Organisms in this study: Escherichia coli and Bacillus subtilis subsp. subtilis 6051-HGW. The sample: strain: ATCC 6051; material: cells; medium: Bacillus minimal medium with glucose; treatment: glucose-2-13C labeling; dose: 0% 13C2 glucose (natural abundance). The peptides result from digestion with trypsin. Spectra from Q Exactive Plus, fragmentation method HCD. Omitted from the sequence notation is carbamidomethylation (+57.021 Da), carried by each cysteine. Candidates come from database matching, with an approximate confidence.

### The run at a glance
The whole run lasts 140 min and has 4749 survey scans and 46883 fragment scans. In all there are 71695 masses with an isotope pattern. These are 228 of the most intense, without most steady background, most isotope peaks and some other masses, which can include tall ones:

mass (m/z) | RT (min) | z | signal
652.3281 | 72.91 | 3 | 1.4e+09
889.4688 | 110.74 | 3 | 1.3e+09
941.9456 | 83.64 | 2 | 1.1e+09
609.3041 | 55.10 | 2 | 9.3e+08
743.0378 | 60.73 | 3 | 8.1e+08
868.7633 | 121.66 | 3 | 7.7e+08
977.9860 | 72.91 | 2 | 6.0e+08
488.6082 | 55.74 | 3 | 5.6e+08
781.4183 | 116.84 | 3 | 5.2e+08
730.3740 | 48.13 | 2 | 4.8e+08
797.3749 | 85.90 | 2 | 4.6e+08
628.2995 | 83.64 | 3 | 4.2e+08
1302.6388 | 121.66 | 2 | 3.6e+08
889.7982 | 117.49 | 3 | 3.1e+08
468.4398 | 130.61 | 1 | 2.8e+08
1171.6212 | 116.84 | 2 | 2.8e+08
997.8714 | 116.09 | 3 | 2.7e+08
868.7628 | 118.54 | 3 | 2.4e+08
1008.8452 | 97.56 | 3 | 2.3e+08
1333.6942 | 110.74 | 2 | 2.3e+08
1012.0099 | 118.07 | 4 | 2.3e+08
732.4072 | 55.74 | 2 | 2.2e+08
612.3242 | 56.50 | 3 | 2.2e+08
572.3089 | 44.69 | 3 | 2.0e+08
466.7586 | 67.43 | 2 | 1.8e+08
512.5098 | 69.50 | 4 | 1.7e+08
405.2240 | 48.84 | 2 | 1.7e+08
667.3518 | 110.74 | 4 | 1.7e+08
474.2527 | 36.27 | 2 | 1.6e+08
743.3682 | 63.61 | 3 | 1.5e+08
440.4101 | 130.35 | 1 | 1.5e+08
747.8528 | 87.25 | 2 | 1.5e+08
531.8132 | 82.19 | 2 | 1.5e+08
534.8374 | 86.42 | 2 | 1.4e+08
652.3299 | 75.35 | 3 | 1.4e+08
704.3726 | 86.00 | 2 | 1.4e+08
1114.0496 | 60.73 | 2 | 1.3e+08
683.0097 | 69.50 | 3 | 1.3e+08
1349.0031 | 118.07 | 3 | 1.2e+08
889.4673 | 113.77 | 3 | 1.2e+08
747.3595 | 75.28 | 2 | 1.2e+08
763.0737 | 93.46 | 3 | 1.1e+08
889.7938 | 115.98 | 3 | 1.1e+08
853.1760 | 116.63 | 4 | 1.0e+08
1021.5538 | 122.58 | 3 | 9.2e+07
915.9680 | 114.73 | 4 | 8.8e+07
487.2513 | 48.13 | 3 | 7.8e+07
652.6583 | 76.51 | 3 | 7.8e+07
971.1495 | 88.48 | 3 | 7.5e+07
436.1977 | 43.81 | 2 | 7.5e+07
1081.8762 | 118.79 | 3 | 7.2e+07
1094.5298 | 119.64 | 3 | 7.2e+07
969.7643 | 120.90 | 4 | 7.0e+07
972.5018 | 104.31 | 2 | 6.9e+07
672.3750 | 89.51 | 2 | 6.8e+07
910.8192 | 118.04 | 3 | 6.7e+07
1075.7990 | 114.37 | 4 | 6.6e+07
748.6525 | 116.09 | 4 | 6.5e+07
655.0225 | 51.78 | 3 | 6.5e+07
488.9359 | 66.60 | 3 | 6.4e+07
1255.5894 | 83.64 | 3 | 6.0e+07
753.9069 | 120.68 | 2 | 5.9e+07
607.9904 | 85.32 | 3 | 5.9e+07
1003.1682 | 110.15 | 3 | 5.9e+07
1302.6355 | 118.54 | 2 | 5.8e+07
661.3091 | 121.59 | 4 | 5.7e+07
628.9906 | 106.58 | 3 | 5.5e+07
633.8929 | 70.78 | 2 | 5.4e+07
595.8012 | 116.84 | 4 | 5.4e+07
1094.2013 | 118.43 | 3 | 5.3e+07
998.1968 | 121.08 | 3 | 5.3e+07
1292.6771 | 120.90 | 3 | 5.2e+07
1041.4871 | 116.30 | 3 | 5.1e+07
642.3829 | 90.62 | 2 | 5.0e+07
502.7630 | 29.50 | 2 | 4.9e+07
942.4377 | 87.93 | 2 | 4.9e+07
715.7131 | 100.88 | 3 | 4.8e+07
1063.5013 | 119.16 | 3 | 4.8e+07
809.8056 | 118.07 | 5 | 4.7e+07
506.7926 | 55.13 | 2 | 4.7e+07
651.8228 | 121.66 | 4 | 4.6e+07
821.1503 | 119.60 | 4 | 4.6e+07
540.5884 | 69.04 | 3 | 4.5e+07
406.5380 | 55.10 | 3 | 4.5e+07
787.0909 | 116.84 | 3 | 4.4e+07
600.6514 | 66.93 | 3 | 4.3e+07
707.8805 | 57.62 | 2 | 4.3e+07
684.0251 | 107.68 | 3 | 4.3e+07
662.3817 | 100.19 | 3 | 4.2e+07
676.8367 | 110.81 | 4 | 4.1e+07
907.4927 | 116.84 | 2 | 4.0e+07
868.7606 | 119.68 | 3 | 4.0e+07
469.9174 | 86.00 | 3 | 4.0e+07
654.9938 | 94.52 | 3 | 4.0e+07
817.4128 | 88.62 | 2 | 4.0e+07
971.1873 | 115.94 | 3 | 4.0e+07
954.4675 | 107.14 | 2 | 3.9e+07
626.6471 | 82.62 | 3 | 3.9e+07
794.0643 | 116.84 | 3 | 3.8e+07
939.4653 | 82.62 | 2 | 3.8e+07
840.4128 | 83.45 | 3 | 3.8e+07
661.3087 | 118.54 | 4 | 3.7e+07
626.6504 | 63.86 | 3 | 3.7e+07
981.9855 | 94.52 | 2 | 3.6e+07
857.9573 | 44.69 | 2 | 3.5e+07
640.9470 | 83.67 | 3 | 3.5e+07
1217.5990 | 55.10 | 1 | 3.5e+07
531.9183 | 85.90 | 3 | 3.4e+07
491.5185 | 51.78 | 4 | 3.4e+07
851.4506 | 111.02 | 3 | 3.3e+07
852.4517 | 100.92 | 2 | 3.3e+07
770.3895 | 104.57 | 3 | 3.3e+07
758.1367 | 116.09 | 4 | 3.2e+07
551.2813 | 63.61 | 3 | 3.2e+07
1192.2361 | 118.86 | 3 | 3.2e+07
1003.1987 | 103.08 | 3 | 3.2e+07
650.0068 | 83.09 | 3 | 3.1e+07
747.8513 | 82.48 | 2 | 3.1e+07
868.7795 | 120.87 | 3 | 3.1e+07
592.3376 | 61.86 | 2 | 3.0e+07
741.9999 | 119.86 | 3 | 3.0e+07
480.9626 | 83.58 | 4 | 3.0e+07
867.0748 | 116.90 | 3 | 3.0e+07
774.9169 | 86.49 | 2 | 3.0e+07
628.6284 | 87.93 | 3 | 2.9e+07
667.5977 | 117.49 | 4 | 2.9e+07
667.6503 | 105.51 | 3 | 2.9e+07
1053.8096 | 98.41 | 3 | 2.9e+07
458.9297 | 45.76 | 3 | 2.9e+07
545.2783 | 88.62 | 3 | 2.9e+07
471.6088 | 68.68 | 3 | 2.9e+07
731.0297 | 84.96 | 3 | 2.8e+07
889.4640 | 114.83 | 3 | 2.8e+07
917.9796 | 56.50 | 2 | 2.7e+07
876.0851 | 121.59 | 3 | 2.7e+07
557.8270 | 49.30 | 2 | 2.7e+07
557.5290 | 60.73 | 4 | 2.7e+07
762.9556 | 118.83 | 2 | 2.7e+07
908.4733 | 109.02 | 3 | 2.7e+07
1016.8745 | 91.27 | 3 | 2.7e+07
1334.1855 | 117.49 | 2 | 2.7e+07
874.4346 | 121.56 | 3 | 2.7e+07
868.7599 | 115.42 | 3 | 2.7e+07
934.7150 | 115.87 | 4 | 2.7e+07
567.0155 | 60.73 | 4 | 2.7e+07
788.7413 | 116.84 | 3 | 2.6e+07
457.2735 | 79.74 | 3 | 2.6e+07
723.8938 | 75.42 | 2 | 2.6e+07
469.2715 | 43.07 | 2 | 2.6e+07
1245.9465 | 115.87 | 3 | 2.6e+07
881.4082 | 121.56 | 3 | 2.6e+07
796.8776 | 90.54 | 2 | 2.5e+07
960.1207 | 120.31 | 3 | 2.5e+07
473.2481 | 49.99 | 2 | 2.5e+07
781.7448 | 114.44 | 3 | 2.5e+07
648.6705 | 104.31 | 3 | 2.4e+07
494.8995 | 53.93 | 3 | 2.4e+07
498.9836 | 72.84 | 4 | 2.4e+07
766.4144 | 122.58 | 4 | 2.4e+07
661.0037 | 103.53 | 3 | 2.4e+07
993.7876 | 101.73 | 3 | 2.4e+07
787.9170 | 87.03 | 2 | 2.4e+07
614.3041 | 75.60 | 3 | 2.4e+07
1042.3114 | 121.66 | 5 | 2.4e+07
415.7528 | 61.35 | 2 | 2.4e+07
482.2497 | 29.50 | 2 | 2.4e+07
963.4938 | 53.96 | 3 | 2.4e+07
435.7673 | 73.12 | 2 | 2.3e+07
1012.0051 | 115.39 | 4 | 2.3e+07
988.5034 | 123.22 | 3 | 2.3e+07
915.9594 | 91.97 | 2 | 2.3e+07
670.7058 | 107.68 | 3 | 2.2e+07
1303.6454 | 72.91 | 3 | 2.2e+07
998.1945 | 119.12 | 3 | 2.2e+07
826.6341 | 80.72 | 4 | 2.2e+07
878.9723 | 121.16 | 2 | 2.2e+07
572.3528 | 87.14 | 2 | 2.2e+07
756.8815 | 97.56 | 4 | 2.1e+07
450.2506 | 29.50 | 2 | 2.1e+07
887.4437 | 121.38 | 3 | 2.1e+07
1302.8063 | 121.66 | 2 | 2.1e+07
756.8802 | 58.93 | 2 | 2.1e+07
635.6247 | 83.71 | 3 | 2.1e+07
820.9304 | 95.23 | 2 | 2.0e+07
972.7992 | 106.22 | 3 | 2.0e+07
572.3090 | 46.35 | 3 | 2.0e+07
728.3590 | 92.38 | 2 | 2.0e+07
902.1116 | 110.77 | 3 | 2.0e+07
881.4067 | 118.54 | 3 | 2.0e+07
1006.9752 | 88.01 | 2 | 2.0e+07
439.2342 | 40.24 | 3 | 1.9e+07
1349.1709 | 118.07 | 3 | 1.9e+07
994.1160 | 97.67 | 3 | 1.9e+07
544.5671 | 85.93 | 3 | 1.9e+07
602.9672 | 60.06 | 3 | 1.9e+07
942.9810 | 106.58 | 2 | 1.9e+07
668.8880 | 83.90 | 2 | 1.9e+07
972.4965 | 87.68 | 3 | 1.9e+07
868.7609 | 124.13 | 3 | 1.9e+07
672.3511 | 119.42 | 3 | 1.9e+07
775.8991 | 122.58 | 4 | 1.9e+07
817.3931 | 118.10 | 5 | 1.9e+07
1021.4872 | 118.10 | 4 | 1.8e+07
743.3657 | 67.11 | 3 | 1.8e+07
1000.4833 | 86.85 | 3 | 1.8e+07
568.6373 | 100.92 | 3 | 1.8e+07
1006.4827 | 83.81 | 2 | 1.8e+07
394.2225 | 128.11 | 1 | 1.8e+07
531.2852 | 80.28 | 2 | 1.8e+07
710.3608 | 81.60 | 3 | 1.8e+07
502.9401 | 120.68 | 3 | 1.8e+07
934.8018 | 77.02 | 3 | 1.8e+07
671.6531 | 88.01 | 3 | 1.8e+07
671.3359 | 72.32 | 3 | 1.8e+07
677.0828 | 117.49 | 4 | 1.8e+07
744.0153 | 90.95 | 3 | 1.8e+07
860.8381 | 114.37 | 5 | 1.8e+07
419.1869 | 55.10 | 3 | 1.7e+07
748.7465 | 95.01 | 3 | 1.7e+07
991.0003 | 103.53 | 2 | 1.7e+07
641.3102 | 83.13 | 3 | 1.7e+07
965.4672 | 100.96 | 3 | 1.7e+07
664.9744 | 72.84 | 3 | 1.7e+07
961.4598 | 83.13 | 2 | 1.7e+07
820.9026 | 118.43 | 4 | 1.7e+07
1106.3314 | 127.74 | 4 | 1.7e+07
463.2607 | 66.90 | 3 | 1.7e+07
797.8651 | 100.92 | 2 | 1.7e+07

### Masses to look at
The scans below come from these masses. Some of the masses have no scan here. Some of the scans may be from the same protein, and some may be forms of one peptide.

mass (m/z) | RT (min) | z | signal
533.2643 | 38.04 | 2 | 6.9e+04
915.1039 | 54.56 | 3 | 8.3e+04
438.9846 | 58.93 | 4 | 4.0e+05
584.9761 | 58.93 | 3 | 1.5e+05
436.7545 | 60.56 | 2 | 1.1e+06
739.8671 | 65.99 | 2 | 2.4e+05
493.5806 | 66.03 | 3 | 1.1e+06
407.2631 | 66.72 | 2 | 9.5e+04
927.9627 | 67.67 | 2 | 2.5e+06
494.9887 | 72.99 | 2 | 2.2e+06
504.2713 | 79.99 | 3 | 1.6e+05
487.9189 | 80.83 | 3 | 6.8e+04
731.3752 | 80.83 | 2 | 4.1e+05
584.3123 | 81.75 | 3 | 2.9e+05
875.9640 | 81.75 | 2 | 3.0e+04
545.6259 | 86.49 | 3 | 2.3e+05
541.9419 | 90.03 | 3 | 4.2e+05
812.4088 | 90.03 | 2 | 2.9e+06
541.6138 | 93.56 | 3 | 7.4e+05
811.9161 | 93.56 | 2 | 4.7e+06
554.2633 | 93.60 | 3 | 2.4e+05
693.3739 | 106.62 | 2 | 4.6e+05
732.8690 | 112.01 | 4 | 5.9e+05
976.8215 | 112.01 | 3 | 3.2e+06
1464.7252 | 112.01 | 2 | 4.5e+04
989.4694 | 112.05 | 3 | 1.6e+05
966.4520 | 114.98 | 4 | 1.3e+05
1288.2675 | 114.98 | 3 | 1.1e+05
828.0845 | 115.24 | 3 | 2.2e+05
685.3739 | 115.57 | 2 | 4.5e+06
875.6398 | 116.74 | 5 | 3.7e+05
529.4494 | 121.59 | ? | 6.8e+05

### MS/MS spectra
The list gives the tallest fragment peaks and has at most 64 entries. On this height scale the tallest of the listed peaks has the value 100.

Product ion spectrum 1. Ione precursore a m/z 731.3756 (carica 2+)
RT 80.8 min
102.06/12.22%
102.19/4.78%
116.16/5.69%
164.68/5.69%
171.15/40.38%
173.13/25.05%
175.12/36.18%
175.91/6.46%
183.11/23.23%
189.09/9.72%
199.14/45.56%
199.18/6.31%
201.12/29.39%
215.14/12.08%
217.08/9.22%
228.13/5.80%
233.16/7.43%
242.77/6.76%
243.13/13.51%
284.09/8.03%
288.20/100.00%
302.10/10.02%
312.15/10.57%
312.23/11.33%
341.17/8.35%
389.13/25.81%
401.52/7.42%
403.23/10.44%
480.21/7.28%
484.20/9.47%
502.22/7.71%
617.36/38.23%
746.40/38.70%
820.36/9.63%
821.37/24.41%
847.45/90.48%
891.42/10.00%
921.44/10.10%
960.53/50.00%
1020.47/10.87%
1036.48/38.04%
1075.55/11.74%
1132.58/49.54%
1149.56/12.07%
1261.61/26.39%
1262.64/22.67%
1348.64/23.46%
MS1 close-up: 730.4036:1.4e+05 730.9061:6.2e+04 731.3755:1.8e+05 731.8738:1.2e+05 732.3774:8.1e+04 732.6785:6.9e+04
Suggested sequence: ISEGDLTETIDIR
Confidence: 99%
Peak annotations: 102.06 E immonium, 173.13 a2, 175.12 y1, 183.11 b2-H2O, 189.09 SE-CO internal, 201.12 b2, 215.14 LT internal, 217.08 SE internal, 284.09 EGD-H2O internal, 288.20 y2, 302.10 EGD internal, 312.15 b3-H2O, 389.13 SEGD internal, 403.23 y3, 484.20 b5-H2O, 502.22 b5, 617.36 y5, 746.40 y6, 847.45 y7, 960.53 y8, 1075.55 y9, 1132.58 y10, 1261.61 y11, 1348.64 y12

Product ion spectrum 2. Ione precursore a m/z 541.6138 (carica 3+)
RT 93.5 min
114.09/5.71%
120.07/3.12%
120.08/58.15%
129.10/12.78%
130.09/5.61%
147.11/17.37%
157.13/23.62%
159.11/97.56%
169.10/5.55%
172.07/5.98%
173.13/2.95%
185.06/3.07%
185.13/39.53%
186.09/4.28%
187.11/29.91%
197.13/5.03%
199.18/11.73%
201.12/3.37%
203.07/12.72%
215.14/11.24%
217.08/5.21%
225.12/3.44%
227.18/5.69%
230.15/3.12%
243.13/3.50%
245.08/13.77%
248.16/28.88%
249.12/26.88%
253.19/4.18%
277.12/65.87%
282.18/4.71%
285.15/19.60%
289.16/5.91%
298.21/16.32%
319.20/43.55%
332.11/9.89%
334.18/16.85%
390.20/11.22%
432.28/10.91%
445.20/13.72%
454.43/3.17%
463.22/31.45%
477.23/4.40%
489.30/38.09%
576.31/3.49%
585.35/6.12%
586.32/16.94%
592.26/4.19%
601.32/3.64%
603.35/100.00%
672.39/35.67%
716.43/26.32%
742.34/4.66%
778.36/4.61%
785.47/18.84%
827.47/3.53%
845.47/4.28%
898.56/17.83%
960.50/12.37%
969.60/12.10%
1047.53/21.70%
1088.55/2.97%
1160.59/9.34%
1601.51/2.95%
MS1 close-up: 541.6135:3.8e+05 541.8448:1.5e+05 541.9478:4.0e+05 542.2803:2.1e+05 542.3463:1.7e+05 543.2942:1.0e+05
Suggested sequence: SVFEISDEINGLATK
Confidence: 99%
Peak annotations: 120.08 F immonium, 129.10 y1-H2O, 130.09 y1-NH3, 147.11 y1, 159.11 a2, 169.10 b2-H2O, 172.07 NG internal, 173.13 IS-CO internal, 185.06 SD-H2O internal, 187.11 b2, 201.12 IS internal, 203.07 SD internal, 215.14 EI-CO internal, 217.08 DE-CO internal, 225.12 EI-H2O internal, 230.15 y2-H2O, 243.13 EI internal, 245.08 DE internal, 248.16 y2, 249.12 FE-CO internal, 277.12 FE internal, 319.20 y3, 332.11 SDE internal, 334.18 b3, 390.20 FEI internal, 432.28 y4, 445.20 b4-H2O, 463.22 b4, 477.23 FEIS internal, 489.30 y5, 576.31 b5, 586.32 y6-NH3, 603.35 y6, 716.43 y7, 778.36 b7, 827.47 y8-H2O, 845.47 y8, 960.50 y9, 1047.53 y10, 1160.59 y11
Looks chimeric with: IALLSPDLLK, 2+, precursor 541.85. Ions: 185.13 b2, 298.21 b3, 672.39 y6, 785.47 y7, 898.56 y8, 969.60 y9

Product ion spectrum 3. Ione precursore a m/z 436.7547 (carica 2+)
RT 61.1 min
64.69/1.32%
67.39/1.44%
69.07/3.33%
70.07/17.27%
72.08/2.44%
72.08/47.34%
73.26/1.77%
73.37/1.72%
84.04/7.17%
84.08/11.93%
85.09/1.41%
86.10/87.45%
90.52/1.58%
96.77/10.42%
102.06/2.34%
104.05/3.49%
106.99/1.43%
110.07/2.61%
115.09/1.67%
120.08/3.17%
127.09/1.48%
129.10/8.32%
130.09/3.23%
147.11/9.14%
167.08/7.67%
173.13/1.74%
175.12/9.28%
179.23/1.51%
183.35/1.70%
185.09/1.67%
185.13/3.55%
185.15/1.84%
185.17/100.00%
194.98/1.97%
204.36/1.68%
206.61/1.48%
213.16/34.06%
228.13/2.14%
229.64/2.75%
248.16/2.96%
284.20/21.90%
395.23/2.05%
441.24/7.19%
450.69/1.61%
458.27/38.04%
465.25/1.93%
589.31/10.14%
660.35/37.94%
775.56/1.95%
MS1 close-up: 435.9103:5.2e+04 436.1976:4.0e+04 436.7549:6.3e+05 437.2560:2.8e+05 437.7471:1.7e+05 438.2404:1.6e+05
Suggested sequence: VIAMPSVR
Confidence: 90%
Peak annotations: 70.07 P immonium, 72.08 V immonium, 86.10 L/I immonium, 104.05 M immonium, 167.08 PS-H2O internal, 175.12 y1, 185.09 PS internal, 185.13 IA internal, 185.17 a2, 213.16 b2, 229.64 y4^2+, 284.20 b3, 441.24 y4-NH3, 458.27 y4, 589.31 y5, 660.35 y6

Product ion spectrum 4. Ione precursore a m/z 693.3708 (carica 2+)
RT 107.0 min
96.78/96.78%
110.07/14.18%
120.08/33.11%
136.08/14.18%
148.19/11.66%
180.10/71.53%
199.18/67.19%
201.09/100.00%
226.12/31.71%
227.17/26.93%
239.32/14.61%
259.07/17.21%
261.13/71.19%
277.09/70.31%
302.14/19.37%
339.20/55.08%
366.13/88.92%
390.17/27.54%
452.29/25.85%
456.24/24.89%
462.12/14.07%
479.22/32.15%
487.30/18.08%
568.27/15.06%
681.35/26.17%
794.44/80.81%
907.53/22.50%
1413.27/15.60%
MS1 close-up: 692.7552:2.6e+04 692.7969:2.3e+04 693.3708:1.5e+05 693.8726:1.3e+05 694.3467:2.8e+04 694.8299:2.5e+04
Suggested sequence: LLNDPQLILM[Oxidation]EA
Confidence: 99%
Peak annotations: 199.18 a2, 201.09 y2-H2O, 226.12 PQ internal, 227.17 b2, 259.07 M[Oxidation]E-H2O internal, 261.13 LM[Oxidation] internal, 277.09 M[Oxidation]E internal, 302.14 y3-CH4SO, 339.20 PQL internal, 366.13 y3, 390.17 LM[Oxidation]E internal, 452.29 PQLI internal, 456.24 b4, 479.22 y4, 487.30 LILM[Oxidation] internal, 681.35 b6, 794.44 b7, 907.53 b8

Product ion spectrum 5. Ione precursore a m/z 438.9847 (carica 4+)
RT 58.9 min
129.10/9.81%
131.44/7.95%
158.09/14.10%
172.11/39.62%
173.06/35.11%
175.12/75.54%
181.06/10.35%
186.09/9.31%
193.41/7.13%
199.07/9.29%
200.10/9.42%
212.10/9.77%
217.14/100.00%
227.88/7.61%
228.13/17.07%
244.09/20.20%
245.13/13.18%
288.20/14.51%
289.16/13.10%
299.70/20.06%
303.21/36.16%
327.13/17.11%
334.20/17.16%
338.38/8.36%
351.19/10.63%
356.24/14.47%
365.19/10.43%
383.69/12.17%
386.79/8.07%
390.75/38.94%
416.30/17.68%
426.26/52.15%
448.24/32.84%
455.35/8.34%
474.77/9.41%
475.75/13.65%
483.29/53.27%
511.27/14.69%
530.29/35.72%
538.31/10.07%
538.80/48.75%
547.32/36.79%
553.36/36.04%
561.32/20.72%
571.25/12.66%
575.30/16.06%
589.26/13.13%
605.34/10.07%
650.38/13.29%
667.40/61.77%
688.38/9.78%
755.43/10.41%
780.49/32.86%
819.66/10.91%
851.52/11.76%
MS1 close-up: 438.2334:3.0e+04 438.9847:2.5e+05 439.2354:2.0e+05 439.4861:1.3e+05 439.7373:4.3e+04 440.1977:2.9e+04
Suggested sequence: MIDGATAQNALNHIKR
Confidence: 99%
Peak annotations: 158.09 y1-NH3, 173.06 DG internal, 175.12 y1, 186.09 NA internal, 200.10 AQ internal, 217.14 a2, 228.13 LN internal, 244.09 DGA internal, 245.13 b2, 303.21 y2, 334.20 y5^2+, 390.75 y6^2+, 416.30 y3, 426.26 y7^2+, 474.77 y8-NH3^2+, 483.29 y8^2+, 538.80 y9-NH3^2+, 547.32 y9^2+, 553.36 y4, 571.25 b6-H2O, 589.26 b6, 650.38 y5-NH3, 667.40 y5, 688.38 y13-H2O^2+, 780.49 y6, 851.52 y7

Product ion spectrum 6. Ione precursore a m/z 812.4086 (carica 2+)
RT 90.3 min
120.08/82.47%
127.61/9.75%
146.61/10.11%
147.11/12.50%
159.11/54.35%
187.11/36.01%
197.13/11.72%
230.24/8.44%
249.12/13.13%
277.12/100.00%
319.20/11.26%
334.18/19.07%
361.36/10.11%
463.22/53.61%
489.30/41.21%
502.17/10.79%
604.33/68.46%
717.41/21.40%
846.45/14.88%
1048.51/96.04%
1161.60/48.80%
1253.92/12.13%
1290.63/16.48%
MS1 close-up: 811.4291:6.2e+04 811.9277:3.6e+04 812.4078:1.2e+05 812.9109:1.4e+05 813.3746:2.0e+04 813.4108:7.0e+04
Compared with scan 2, the neutral mass is about 0.98 Da heavier. Recurring here: that scan's b2, b3, b4, y1, y3 and y5. Moved by the same mass: that scan's y6 to 604.33, y7 to 717.41, y8 to 846.45, y10 to 1048.51, y11 to 1161.60.
Suggested sequence: SVFEISDEIN[Deamidated]GLATK
Confidence: 99%
Peak annotations: 120.08 F immonium, 147.11 y1, 159.11 a2, 187.11 b2, 249.12 FE-CO internal, 277.12 FE internal, 319.20 y3, 334.18 b3, 463.22 b4, 489.30 y5, 604.33 y6, 717.41 y7, 846.45 y8, 1048.51 y10, 1161.60 y11, 1290.63 y12

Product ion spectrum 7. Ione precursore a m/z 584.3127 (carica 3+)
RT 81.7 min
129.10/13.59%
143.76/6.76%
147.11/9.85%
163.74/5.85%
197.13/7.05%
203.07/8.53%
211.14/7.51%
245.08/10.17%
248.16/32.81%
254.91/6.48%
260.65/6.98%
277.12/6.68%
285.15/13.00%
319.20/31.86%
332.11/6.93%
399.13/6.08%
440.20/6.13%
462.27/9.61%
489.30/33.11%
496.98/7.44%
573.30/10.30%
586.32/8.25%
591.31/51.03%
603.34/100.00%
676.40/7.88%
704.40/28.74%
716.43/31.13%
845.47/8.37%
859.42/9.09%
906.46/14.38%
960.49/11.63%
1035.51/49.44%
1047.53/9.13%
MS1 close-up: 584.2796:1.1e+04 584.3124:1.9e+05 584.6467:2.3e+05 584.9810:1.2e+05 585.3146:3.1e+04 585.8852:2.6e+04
Relative to scan 2, the neutral mass is about 128.10 Da heavier. Shared peaks include scan 2's y2, y3, y5, y6, y7, y8, y9 and y10. Moved by the same mass: that scan's b3 to 462.27 (b4 here), b4 to 591.31 (b5 here), b5 to 704.40 (b6 here), b7 to 906.46 (b8 here).
Suggested sequence: KSVFEISDEINGLATK
Confidence: 99%
Peak annotations: 129.10 y1-H2O, 147.11 y1, 203.07 SD internal, 245.08 DE internal, 248.16 y2, 277.12 FE internal, 285.15 ING internal, 319.20 y3, 332.11 SDE internal, 462.27 b4, 489.30 y5, 573.30 b5-H2O, 586.32 y6-NH3, 591.31 b5, 603.34 y6, 676.40 a6, 704.40 b6, 716.43 y7, 845.47 y8, 906.46 b8, 960.49 y9, 1035.51 b9, 1047.53 y10

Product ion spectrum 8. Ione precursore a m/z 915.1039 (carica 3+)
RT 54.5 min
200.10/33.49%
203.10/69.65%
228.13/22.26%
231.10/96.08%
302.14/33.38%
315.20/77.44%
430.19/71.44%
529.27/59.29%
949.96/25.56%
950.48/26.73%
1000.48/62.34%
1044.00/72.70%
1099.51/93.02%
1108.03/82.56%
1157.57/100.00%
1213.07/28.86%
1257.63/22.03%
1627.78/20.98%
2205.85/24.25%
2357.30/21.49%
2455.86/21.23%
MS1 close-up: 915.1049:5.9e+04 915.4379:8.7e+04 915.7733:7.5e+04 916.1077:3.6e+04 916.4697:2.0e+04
Suggested sequence: TEAQVQSTAEAGQDVAKEEQAQEPAK
Confidence: 90%
Peak annotations: 200.10 AQ internal, 203.10 a2, 228.13 QV internal, 231.10 b2, 302.14 b3, 315.20 y3, 430.19 b4, 529.27 b5, 949.96 y18^2+, 1000.48 y19^2+, 1044.00 y20^2+, 1099.51 y21-NH3^2+, 1108.03 y21^2+, 1157.57 y10, 1213.07 y23-NH3^2+, 1627.78 y15

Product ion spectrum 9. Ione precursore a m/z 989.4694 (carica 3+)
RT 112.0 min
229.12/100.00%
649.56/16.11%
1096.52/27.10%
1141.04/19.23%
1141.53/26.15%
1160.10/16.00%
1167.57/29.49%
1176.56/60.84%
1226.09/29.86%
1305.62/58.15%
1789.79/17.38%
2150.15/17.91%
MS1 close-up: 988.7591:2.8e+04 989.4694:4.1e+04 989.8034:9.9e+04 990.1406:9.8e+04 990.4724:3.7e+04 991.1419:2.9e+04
Suggested sequence: VEEGTVATVGQTIITFDAPGYEDLQFK + a calcium ion in place of two protons (+37.947 Da) (site open)
Confidence: 40%
Peak annotations: 229.12 b2, 1096.52 y9, 1141.04 y20^2+, 1167.57 y10, 1176.56 y21^2+, 1226.09 y22^2+

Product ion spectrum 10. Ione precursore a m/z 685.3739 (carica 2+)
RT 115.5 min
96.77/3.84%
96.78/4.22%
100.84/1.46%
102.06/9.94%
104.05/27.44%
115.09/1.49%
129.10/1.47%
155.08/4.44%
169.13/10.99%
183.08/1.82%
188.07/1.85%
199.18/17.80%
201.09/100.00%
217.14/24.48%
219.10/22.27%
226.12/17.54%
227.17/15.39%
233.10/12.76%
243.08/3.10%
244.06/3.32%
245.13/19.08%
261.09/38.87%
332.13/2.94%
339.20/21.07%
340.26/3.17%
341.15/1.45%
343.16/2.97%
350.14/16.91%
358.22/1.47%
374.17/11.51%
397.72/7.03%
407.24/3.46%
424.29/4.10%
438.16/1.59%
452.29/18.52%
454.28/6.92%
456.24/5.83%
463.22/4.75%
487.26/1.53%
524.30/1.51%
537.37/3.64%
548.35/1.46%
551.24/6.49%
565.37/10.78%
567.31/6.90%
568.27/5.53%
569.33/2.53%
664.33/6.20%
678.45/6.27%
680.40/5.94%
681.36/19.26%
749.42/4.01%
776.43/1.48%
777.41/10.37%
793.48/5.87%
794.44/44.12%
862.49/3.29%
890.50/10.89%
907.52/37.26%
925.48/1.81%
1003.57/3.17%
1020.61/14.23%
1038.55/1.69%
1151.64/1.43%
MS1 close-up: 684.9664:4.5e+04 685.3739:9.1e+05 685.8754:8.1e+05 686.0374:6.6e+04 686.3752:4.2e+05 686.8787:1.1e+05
Against scan 4, this peptide measures about 15.99 Da lighter. Recurring here: that scan's b2, b4, b6, b7 and b8. Shifted by that mass: scan 4's y3 to 350.14, y4 to 463.22.
Suggested sequence: LLNDPQLILMEA
Confidence: 99%
Peak annotations: 102.06 E immonium, 104.05 M immonium, 199.18 a2, 201.09 y2-H2O, 217.14 LM-CO internal, 219.10 y2, 226.12 PQ internal, 227.17 b2, 233.10 ME-CO internal, 243.08 ME-H2O internal, 245.13 LM internal, 261.09 ME internal, 332.13 y3-H2O, 339.20 PQL internal, 340.26 LIL internal, 341.15 DPQ internal, 343.16 LND internal, 350.14 y3, 358.22 ILM internal, 374.17 LME internal, 452.29 PQLI internal, 456.24 b4, 463.22 y4, 487.26 ILME internal, 565.37 PQLIL internal, 664.33 b6-NH3, 681.36 b6, 776.43 b7-H2O, 777.41 b7-NH3, 794.44 b7, 890.50 b8-NH3, 907.52 b8, 1020.61 b9, 1151.64 b10

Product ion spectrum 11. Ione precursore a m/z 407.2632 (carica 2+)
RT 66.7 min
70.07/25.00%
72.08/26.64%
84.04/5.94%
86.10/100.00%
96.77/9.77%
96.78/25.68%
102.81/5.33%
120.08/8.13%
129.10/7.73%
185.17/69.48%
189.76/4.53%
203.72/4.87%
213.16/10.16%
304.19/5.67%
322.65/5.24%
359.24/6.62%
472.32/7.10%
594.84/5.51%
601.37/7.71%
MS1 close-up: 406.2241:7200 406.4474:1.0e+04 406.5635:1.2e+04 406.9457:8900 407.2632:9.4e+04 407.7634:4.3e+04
Suggested sequence: LVEIALR
Confidence: 95%
Peak annotations: 72.08 V immonium, 84.04 E-H2O immonium, 86.10 L/I immonium, 185.17 a2, 213.16 b2, 359.24 y3, 472.32 y4, 601.37 y5

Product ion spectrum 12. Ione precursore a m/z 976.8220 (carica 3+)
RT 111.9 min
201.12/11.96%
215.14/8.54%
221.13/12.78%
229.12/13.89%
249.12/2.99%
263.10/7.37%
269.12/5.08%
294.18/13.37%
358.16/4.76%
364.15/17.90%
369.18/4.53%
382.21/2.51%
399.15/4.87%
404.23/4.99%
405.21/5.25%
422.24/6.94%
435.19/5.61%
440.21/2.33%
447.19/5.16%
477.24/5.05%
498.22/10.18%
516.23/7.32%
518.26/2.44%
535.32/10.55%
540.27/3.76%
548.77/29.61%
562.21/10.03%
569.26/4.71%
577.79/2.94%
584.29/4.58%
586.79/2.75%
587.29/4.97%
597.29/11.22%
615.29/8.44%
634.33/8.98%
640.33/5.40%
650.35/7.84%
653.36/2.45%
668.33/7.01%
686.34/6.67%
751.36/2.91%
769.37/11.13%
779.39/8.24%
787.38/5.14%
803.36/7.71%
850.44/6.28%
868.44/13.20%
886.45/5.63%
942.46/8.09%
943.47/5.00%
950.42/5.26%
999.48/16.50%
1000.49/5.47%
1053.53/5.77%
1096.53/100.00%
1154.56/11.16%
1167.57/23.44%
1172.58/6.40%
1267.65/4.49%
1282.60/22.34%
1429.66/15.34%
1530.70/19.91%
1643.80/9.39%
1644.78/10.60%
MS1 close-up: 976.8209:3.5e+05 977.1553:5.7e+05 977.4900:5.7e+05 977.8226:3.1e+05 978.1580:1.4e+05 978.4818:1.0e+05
Suggested sequence: VEEGTVATVGQTIITFDAPGYEDLQFK
Confidence: 99%
Peak annotations: 201.12 a2, 215.14 TI internal, 221.13 TF-CO internal, 229.12 b2, 249.12 TF internal, 263.10 FD internal, 294.18 y2, 358.16 b3, 364.15 TFD internal, 404.23 y3-H2O, 405.21 y3-NH3, 422.24 y3, 435.19 TFDA internal, 447.19 PGYE internal, 477.24 ITFD internal, 498.22 b5-H2O, 516.23 b5, 535.32 y4, 548.77 y9^2+, 562.21 PGYED internal, 584.29 y10^2+, 597.29 b6-H2O, 615.29 b6, 650.35 y5, 668.33 b7-H2O, 686.34 b7, 769.37 b8-H2O, 779.39 y6, 787.38 b8, 868.44 b9-H2O, 886.45 b9, 942.46 y7, 943.47 b10, 999.48 y8, 1053.53 b11-H2O, 1096.53 y9, 1154.56 b12-H2O, 1167.57 y10, 1172.58 b12, 1267.65 b13-H2O, 1282.60 y11, 1429.66 y12, 1530.70 y13, 1643.80 y14

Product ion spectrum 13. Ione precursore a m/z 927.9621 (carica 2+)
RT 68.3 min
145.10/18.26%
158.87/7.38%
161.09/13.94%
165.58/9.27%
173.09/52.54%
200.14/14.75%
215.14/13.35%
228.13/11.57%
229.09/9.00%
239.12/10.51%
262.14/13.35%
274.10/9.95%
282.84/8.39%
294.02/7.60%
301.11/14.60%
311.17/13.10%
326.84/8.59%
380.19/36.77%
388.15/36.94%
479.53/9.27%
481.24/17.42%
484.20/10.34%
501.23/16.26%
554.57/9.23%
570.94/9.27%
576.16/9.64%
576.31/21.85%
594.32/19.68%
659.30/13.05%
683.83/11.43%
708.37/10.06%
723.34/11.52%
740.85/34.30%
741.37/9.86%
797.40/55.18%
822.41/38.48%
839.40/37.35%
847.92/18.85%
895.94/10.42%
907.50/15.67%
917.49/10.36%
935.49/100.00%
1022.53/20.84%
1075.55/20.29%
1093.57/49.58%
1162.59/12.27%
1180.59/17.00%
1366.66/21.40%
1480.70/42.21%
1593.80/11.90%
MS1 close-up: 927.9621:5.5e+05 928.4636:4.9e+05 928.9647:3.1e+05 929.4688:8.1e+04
Suggested sequence: none found

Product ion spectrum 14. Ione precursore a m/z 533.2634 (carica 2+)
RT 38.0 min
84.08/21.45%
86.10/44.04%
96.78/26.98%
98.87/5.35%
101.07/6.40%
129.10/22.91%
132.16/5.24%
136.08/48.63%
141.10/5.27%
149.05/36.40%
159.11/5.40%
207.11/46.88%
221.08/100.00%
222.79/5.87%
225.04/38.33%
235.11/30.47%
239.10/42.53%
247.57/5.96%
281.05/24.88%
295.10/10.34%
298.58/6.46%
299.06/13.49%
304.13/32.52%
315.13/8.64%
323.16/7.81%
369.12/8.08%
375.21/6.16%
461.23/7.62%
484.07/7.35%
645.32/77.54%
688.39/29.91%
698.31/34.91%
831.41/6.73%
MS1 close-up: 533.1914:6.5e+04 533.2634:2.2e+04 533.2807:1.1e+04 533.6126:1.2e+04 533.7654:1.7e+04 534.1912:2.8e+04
Suggested sequence: YASVPSDQAK
Confidence: 90%
Peak annotations: 84.08 K-NH3 immonium, 101.07 Q immonium, 129.10 y1-H2O, 136.08 Y immonium, 207.11 a2, 235.11 b2, 304.13 b3-H2O, 323.16 y6^2+, 461.23 y4, 645.32 y6, 831.41 y8

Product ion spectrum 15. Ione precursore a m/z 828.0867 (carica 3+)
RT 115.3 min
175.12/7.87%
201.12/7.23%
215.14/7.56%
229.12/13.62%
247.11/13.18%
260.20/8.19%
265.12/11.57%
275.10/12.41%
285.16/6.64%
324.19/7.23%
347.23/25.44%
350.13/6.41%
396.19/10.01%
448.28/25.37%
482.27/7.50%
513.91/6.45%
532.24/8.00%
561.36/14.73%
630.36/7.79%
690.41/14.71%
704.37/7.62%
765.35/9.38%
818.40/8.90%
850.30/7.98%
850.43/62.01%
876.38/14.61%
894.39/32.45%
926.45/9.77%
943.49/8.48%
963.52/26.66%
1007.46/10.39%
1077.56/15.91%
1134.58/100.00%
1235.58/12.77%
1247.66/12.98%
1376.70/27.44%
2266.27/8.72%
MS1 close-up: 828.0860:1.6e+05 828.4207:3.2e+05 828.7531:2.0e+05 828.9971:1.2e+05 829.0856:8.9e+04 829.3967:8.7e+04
Suggested sequence: EYGLSTNEIVELGNLCELTSLK
Confidence: 99%
Peak annotations: 201.12 LS internal, 215.14 LT internal, 229.12 VE internal, 260.20 y2, 265.12 a2, 275.10 b2-H2O, 347.23 y3, 350.13 b3, 448.28 y4, 482.27 y8^2+, 532.24 b5-H2O, 561.36 y5, 690.41 y6, 765.35 b7, 850.43 y7, 876.38 b8-H2O, 894.39 b8, 963.52 y8, 1007.46 b9, 1077.56 y9, 1134.58 y10, 1235.58 b11, 1247.66 y11, 1376.70 y12

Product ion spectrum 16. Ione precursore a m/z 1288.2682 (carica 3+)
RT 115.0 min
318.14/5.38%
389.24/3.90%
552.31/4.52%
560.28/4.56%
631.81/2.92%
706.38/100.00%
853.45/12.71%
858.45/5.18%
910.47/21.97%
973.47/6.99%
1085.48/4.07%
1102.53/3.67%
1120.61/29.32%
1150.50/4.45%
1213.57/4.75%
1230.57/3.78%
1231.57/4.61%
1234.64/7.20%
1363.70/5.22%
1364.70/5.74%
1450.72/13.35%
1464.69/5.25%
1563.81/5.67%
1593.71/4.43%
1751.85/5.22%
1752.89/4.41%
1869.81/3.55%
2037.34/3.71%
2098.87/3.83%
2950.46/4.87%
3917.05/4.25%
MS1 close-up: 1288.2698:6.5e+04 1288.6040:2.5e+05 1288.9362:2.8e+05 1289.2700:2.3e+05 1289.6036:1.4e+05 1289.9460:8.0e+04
Suggested sequence: QRIESLMDEQSFEEFNQGMLSENPLGFPGYLEK
Confidence: 99%
Peak annotations: 318.14 PGY internal, 389.24 y3, 552.31 y4, 706.38 y6, 853.45 y7, 858.45 b7, 910.47 y8, 973.47 b8, 1085.48 b9-NH3, 1102.53 b9, 1120.61 y10, 1150.50 b19^2+, 1213.57 b10-NH3, 1230.57 b10, 1231.57 b10 isotope, 1234.64 y11, 1363.70 y12, 1364.70 y12 isotope, 1450.72 y13, 1464.69 b12, 1563.81 y14, 1593.71 b13, 1751.85 y16, 1869.81 b15

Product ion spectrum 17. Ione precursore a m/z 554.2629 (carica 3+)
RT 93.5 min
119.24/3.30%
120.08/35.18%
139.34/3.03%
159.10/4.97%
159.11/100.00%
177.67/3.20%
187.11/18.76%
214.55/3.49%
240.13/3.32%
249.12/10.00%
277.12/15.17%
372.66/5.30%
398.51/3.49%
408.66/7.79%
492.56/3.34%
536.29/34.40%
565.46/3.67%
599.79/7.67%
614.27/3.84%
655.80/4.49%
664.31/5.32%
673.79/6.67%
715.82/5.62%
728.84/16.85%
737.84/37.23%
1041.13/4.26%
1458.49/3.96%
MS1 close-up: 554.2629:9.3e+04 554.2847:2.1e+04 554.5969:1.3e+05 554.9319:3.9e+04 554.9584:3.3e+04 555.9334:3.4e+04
Suggested sequence: SVFEISDEINGLATK, carrying a calcium ion in place of two protons (+37.947 Da) at an undetermined site
Confidence: 30%
Peak annotations: 120.08 F immonium, 159.11 a2, 187.11 b2, 277.12 FE internal, 599.79 y11^2+, 655.80 y12-NH3^2+, 664.31 y12^2+, 728.84 y13-H2O^2+, 737.84 y13^2+

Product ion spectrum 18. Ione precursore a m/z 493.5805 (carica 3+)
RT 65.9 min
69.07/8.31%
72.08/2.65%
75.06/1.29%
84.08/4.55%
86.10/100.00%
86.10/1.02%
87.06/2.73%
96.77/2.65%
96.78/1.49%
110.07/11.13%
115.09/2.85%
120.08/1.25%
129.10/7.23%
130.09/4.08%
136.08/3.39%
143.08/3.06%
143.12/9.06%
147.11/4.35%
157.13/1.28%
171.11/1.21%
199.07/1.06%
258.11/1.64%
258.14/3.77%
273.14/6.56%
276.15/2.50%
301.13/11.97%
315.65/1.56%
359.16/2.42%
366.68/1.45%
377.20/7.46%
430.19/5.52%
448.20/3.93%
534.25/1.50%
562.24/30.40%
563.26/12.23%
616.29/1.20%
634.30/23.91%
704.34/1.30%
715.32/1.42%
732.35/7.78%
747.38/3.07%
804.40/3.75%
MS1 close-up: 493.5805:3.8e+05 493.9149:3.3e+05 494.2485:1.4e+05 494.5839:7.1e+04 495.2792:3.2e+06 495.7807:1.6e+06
Suggested sequence: HYFNIGIAADTEK
Confidence: 99%
Peak annotations: 84.08 K-NH3 immonium, 86.10 L/I immonium, 87.06 N immonium, 110.07 H immonium, 115.09 AA-CO internal, 120.08 F immonium, 129.10 y1-H2O, 130.09 y1-NH3, 136.08 Y immonium, 143.08 AA internal, 143.12 IG-CO internal, 147.11 y1, 171.11 IG internal, 258.11 AAD internal, 258.14 y2-H2O, 273.14 a2, 276.15 y2, 301.13 b2, 359.16 AADT internal, 366.68 b6^2+, 377.20 y3, 430.19 b3-H2O, 448.20 b3, 534.25 a4, 562.24 b4, 634.30 y6, 715.32 b6-NH3, 732.35 b6, 747.38 y7, 804.40 y8

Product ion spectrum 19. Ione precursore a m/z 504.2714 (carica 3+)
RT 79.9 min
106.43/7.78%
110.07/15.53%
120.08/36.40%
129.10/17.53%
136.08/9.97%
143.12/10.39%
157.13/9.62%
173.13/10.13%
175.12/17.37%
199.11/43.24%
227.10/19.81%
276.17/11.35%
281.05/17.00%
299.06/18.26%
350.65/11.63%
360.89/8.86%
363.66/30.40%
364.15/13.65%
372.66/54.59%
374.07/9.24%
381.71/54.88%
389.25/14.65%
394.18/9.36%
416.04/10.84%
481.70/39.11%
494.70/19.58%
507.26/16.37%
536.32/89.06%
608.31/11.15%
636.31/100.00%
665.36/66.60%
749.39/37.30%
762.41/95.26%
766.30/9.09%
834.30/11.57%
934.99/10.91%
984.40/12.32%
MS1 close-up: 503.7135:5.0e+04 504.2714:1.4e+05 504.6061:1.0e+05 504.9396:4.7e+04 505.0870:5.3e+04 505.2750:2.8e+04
Suggested sequence: AANHLEIPEFLTR
Confidence: 99%
Peak annotations: 110.07 H immonium, 120.08 F immonium, 175.12 y1, 199.11 PE-CO internal, 227.10 PE internal, 276.17 y2, 381.71 y6^2+, 389.25 y3, 394.18 b4, 507.26 b5, 536.32 y4, 636.31 b6, 665.36 y5, 749.39 b7, 762.41 y6

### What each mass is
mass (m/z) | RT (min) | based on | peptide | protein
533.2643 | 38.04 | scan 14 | YASVPSDQAK | accD
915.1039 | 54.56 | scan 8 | TEAQVQSTAEAGQDVAKEEQAQEPAK | pdhC
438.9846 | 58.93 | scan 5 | MIDGATAQNALNHIKR | pdhC
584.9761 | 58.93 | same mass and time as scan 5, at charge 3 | MIDGATAQNALNHIKR | pdhC
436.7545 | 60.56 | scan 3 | VIAMPSVR | pdhC
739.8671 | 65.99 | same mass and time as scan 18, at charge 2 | HYFNIGIAADTEK | pdhC
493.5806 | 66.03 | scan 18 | HYFNIGIAADTEK | pdhC
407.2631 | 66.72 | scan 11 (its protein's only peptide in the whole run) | LVEIALR | metP (rests on one peptide)
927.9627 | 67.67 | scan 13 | unlabelled | -
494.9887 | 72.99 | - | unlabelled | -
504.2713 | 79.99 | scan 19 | AANHLEIPEFLTR | ykrK
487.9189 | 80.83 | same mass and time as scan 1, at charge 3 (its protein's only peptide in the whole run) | ISEGDLTETIDIR | mcpA (rests on one peptide)
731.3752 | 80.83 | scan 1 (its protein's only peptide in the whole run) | ISEGDLTETIDIR | mcpA (rests on one peptide)
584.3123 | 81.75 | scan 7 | KSVFEISDEINGLATK | pdhC
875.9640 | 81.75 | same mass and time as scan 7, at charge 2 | KSVFEISDEINGLATK | pdhC
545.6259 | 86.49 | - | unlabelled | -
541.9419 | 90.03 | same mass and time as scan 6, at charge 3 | SVFEISDEIN[Deamidated]GLATK | pdhC
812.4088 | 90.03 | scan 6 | SVFEISDEIN[Deamidated]GLATK | pdhC
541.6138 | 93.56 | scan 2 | SVFEISDEINGLATK | pdhC
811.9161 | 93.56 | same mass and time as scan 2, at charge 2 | SVFEISDEINGLATK | pdhC
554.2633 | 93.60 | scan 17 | SVFEISDEINGLATK, carrying a calcium ion in place of two protons (+37.947 Da) at an undetermined site (only a guess) | pdhC, if the peptide is right
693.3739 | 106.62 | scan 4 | LLNDPQLILM[Oxidation]EA | pdhC
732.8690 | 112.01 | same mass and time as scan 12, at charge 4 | VEEGTVATVGQTIITFDAPGYEDLQFK | pdhC
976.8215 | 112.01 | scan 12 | VEEGTVATVGQTIITFDAPGYEDLQFK | pdhC
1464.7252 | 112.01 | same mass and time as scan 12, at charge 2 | VEEGTVATVGQTIITFDAPGYEDLQFK | pdhC
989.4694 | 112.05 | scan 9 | VEEGTVATVGQTIITFDAPGYEDLQFK with a calcium ion in place of two protons (+37.947 Da) (unlocalised) (only a guess) | pdhC, if the peptide is right
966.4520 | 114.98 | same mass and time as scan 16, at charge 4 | QRIESLMDEQSFEEFNQGMLSENPLGFPGYLEK | accD
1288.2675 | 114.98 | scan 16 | QRIESLMDEQSFEEFNQGMLSENPLGFPGYLEK | accD
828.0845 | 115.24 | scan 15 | EYGLSTNEIVELGNLCELTSLK | ykrK
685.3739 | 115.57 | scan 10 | LLNDPQLILMEA | pdhC
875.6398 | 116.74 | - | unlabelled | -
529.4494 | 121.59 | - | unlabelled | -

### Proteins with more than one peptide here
- Scans 2, 3, 4, 5, 6, 7, 8, 10, 12 and 18: 8 peptides of Dihydrolipoyllysine-residue acetyltransferase component of pyruvate dehydrogenase complex (pdhC, P21883). These scans cover residues 61-87, 97-122, 140-147, 302-314, 327-342 and 415-442 of its 442 residues. Scans 9 and 17 may belong here too.
- Scans 14 and 16: 2 peptides of Acetyl-coenzyme A carboxylase carboxyl transferase subunit beta (accD, C0SP93). These scans cover residues 12-21 and 64-96 of its 290 residues.
- Scans 15 and 19: 2 peptides of Uncharacterized protein YkrK (ykrK, O31656). These scans cover residues 41-53 and 62-83 of its 233 residues.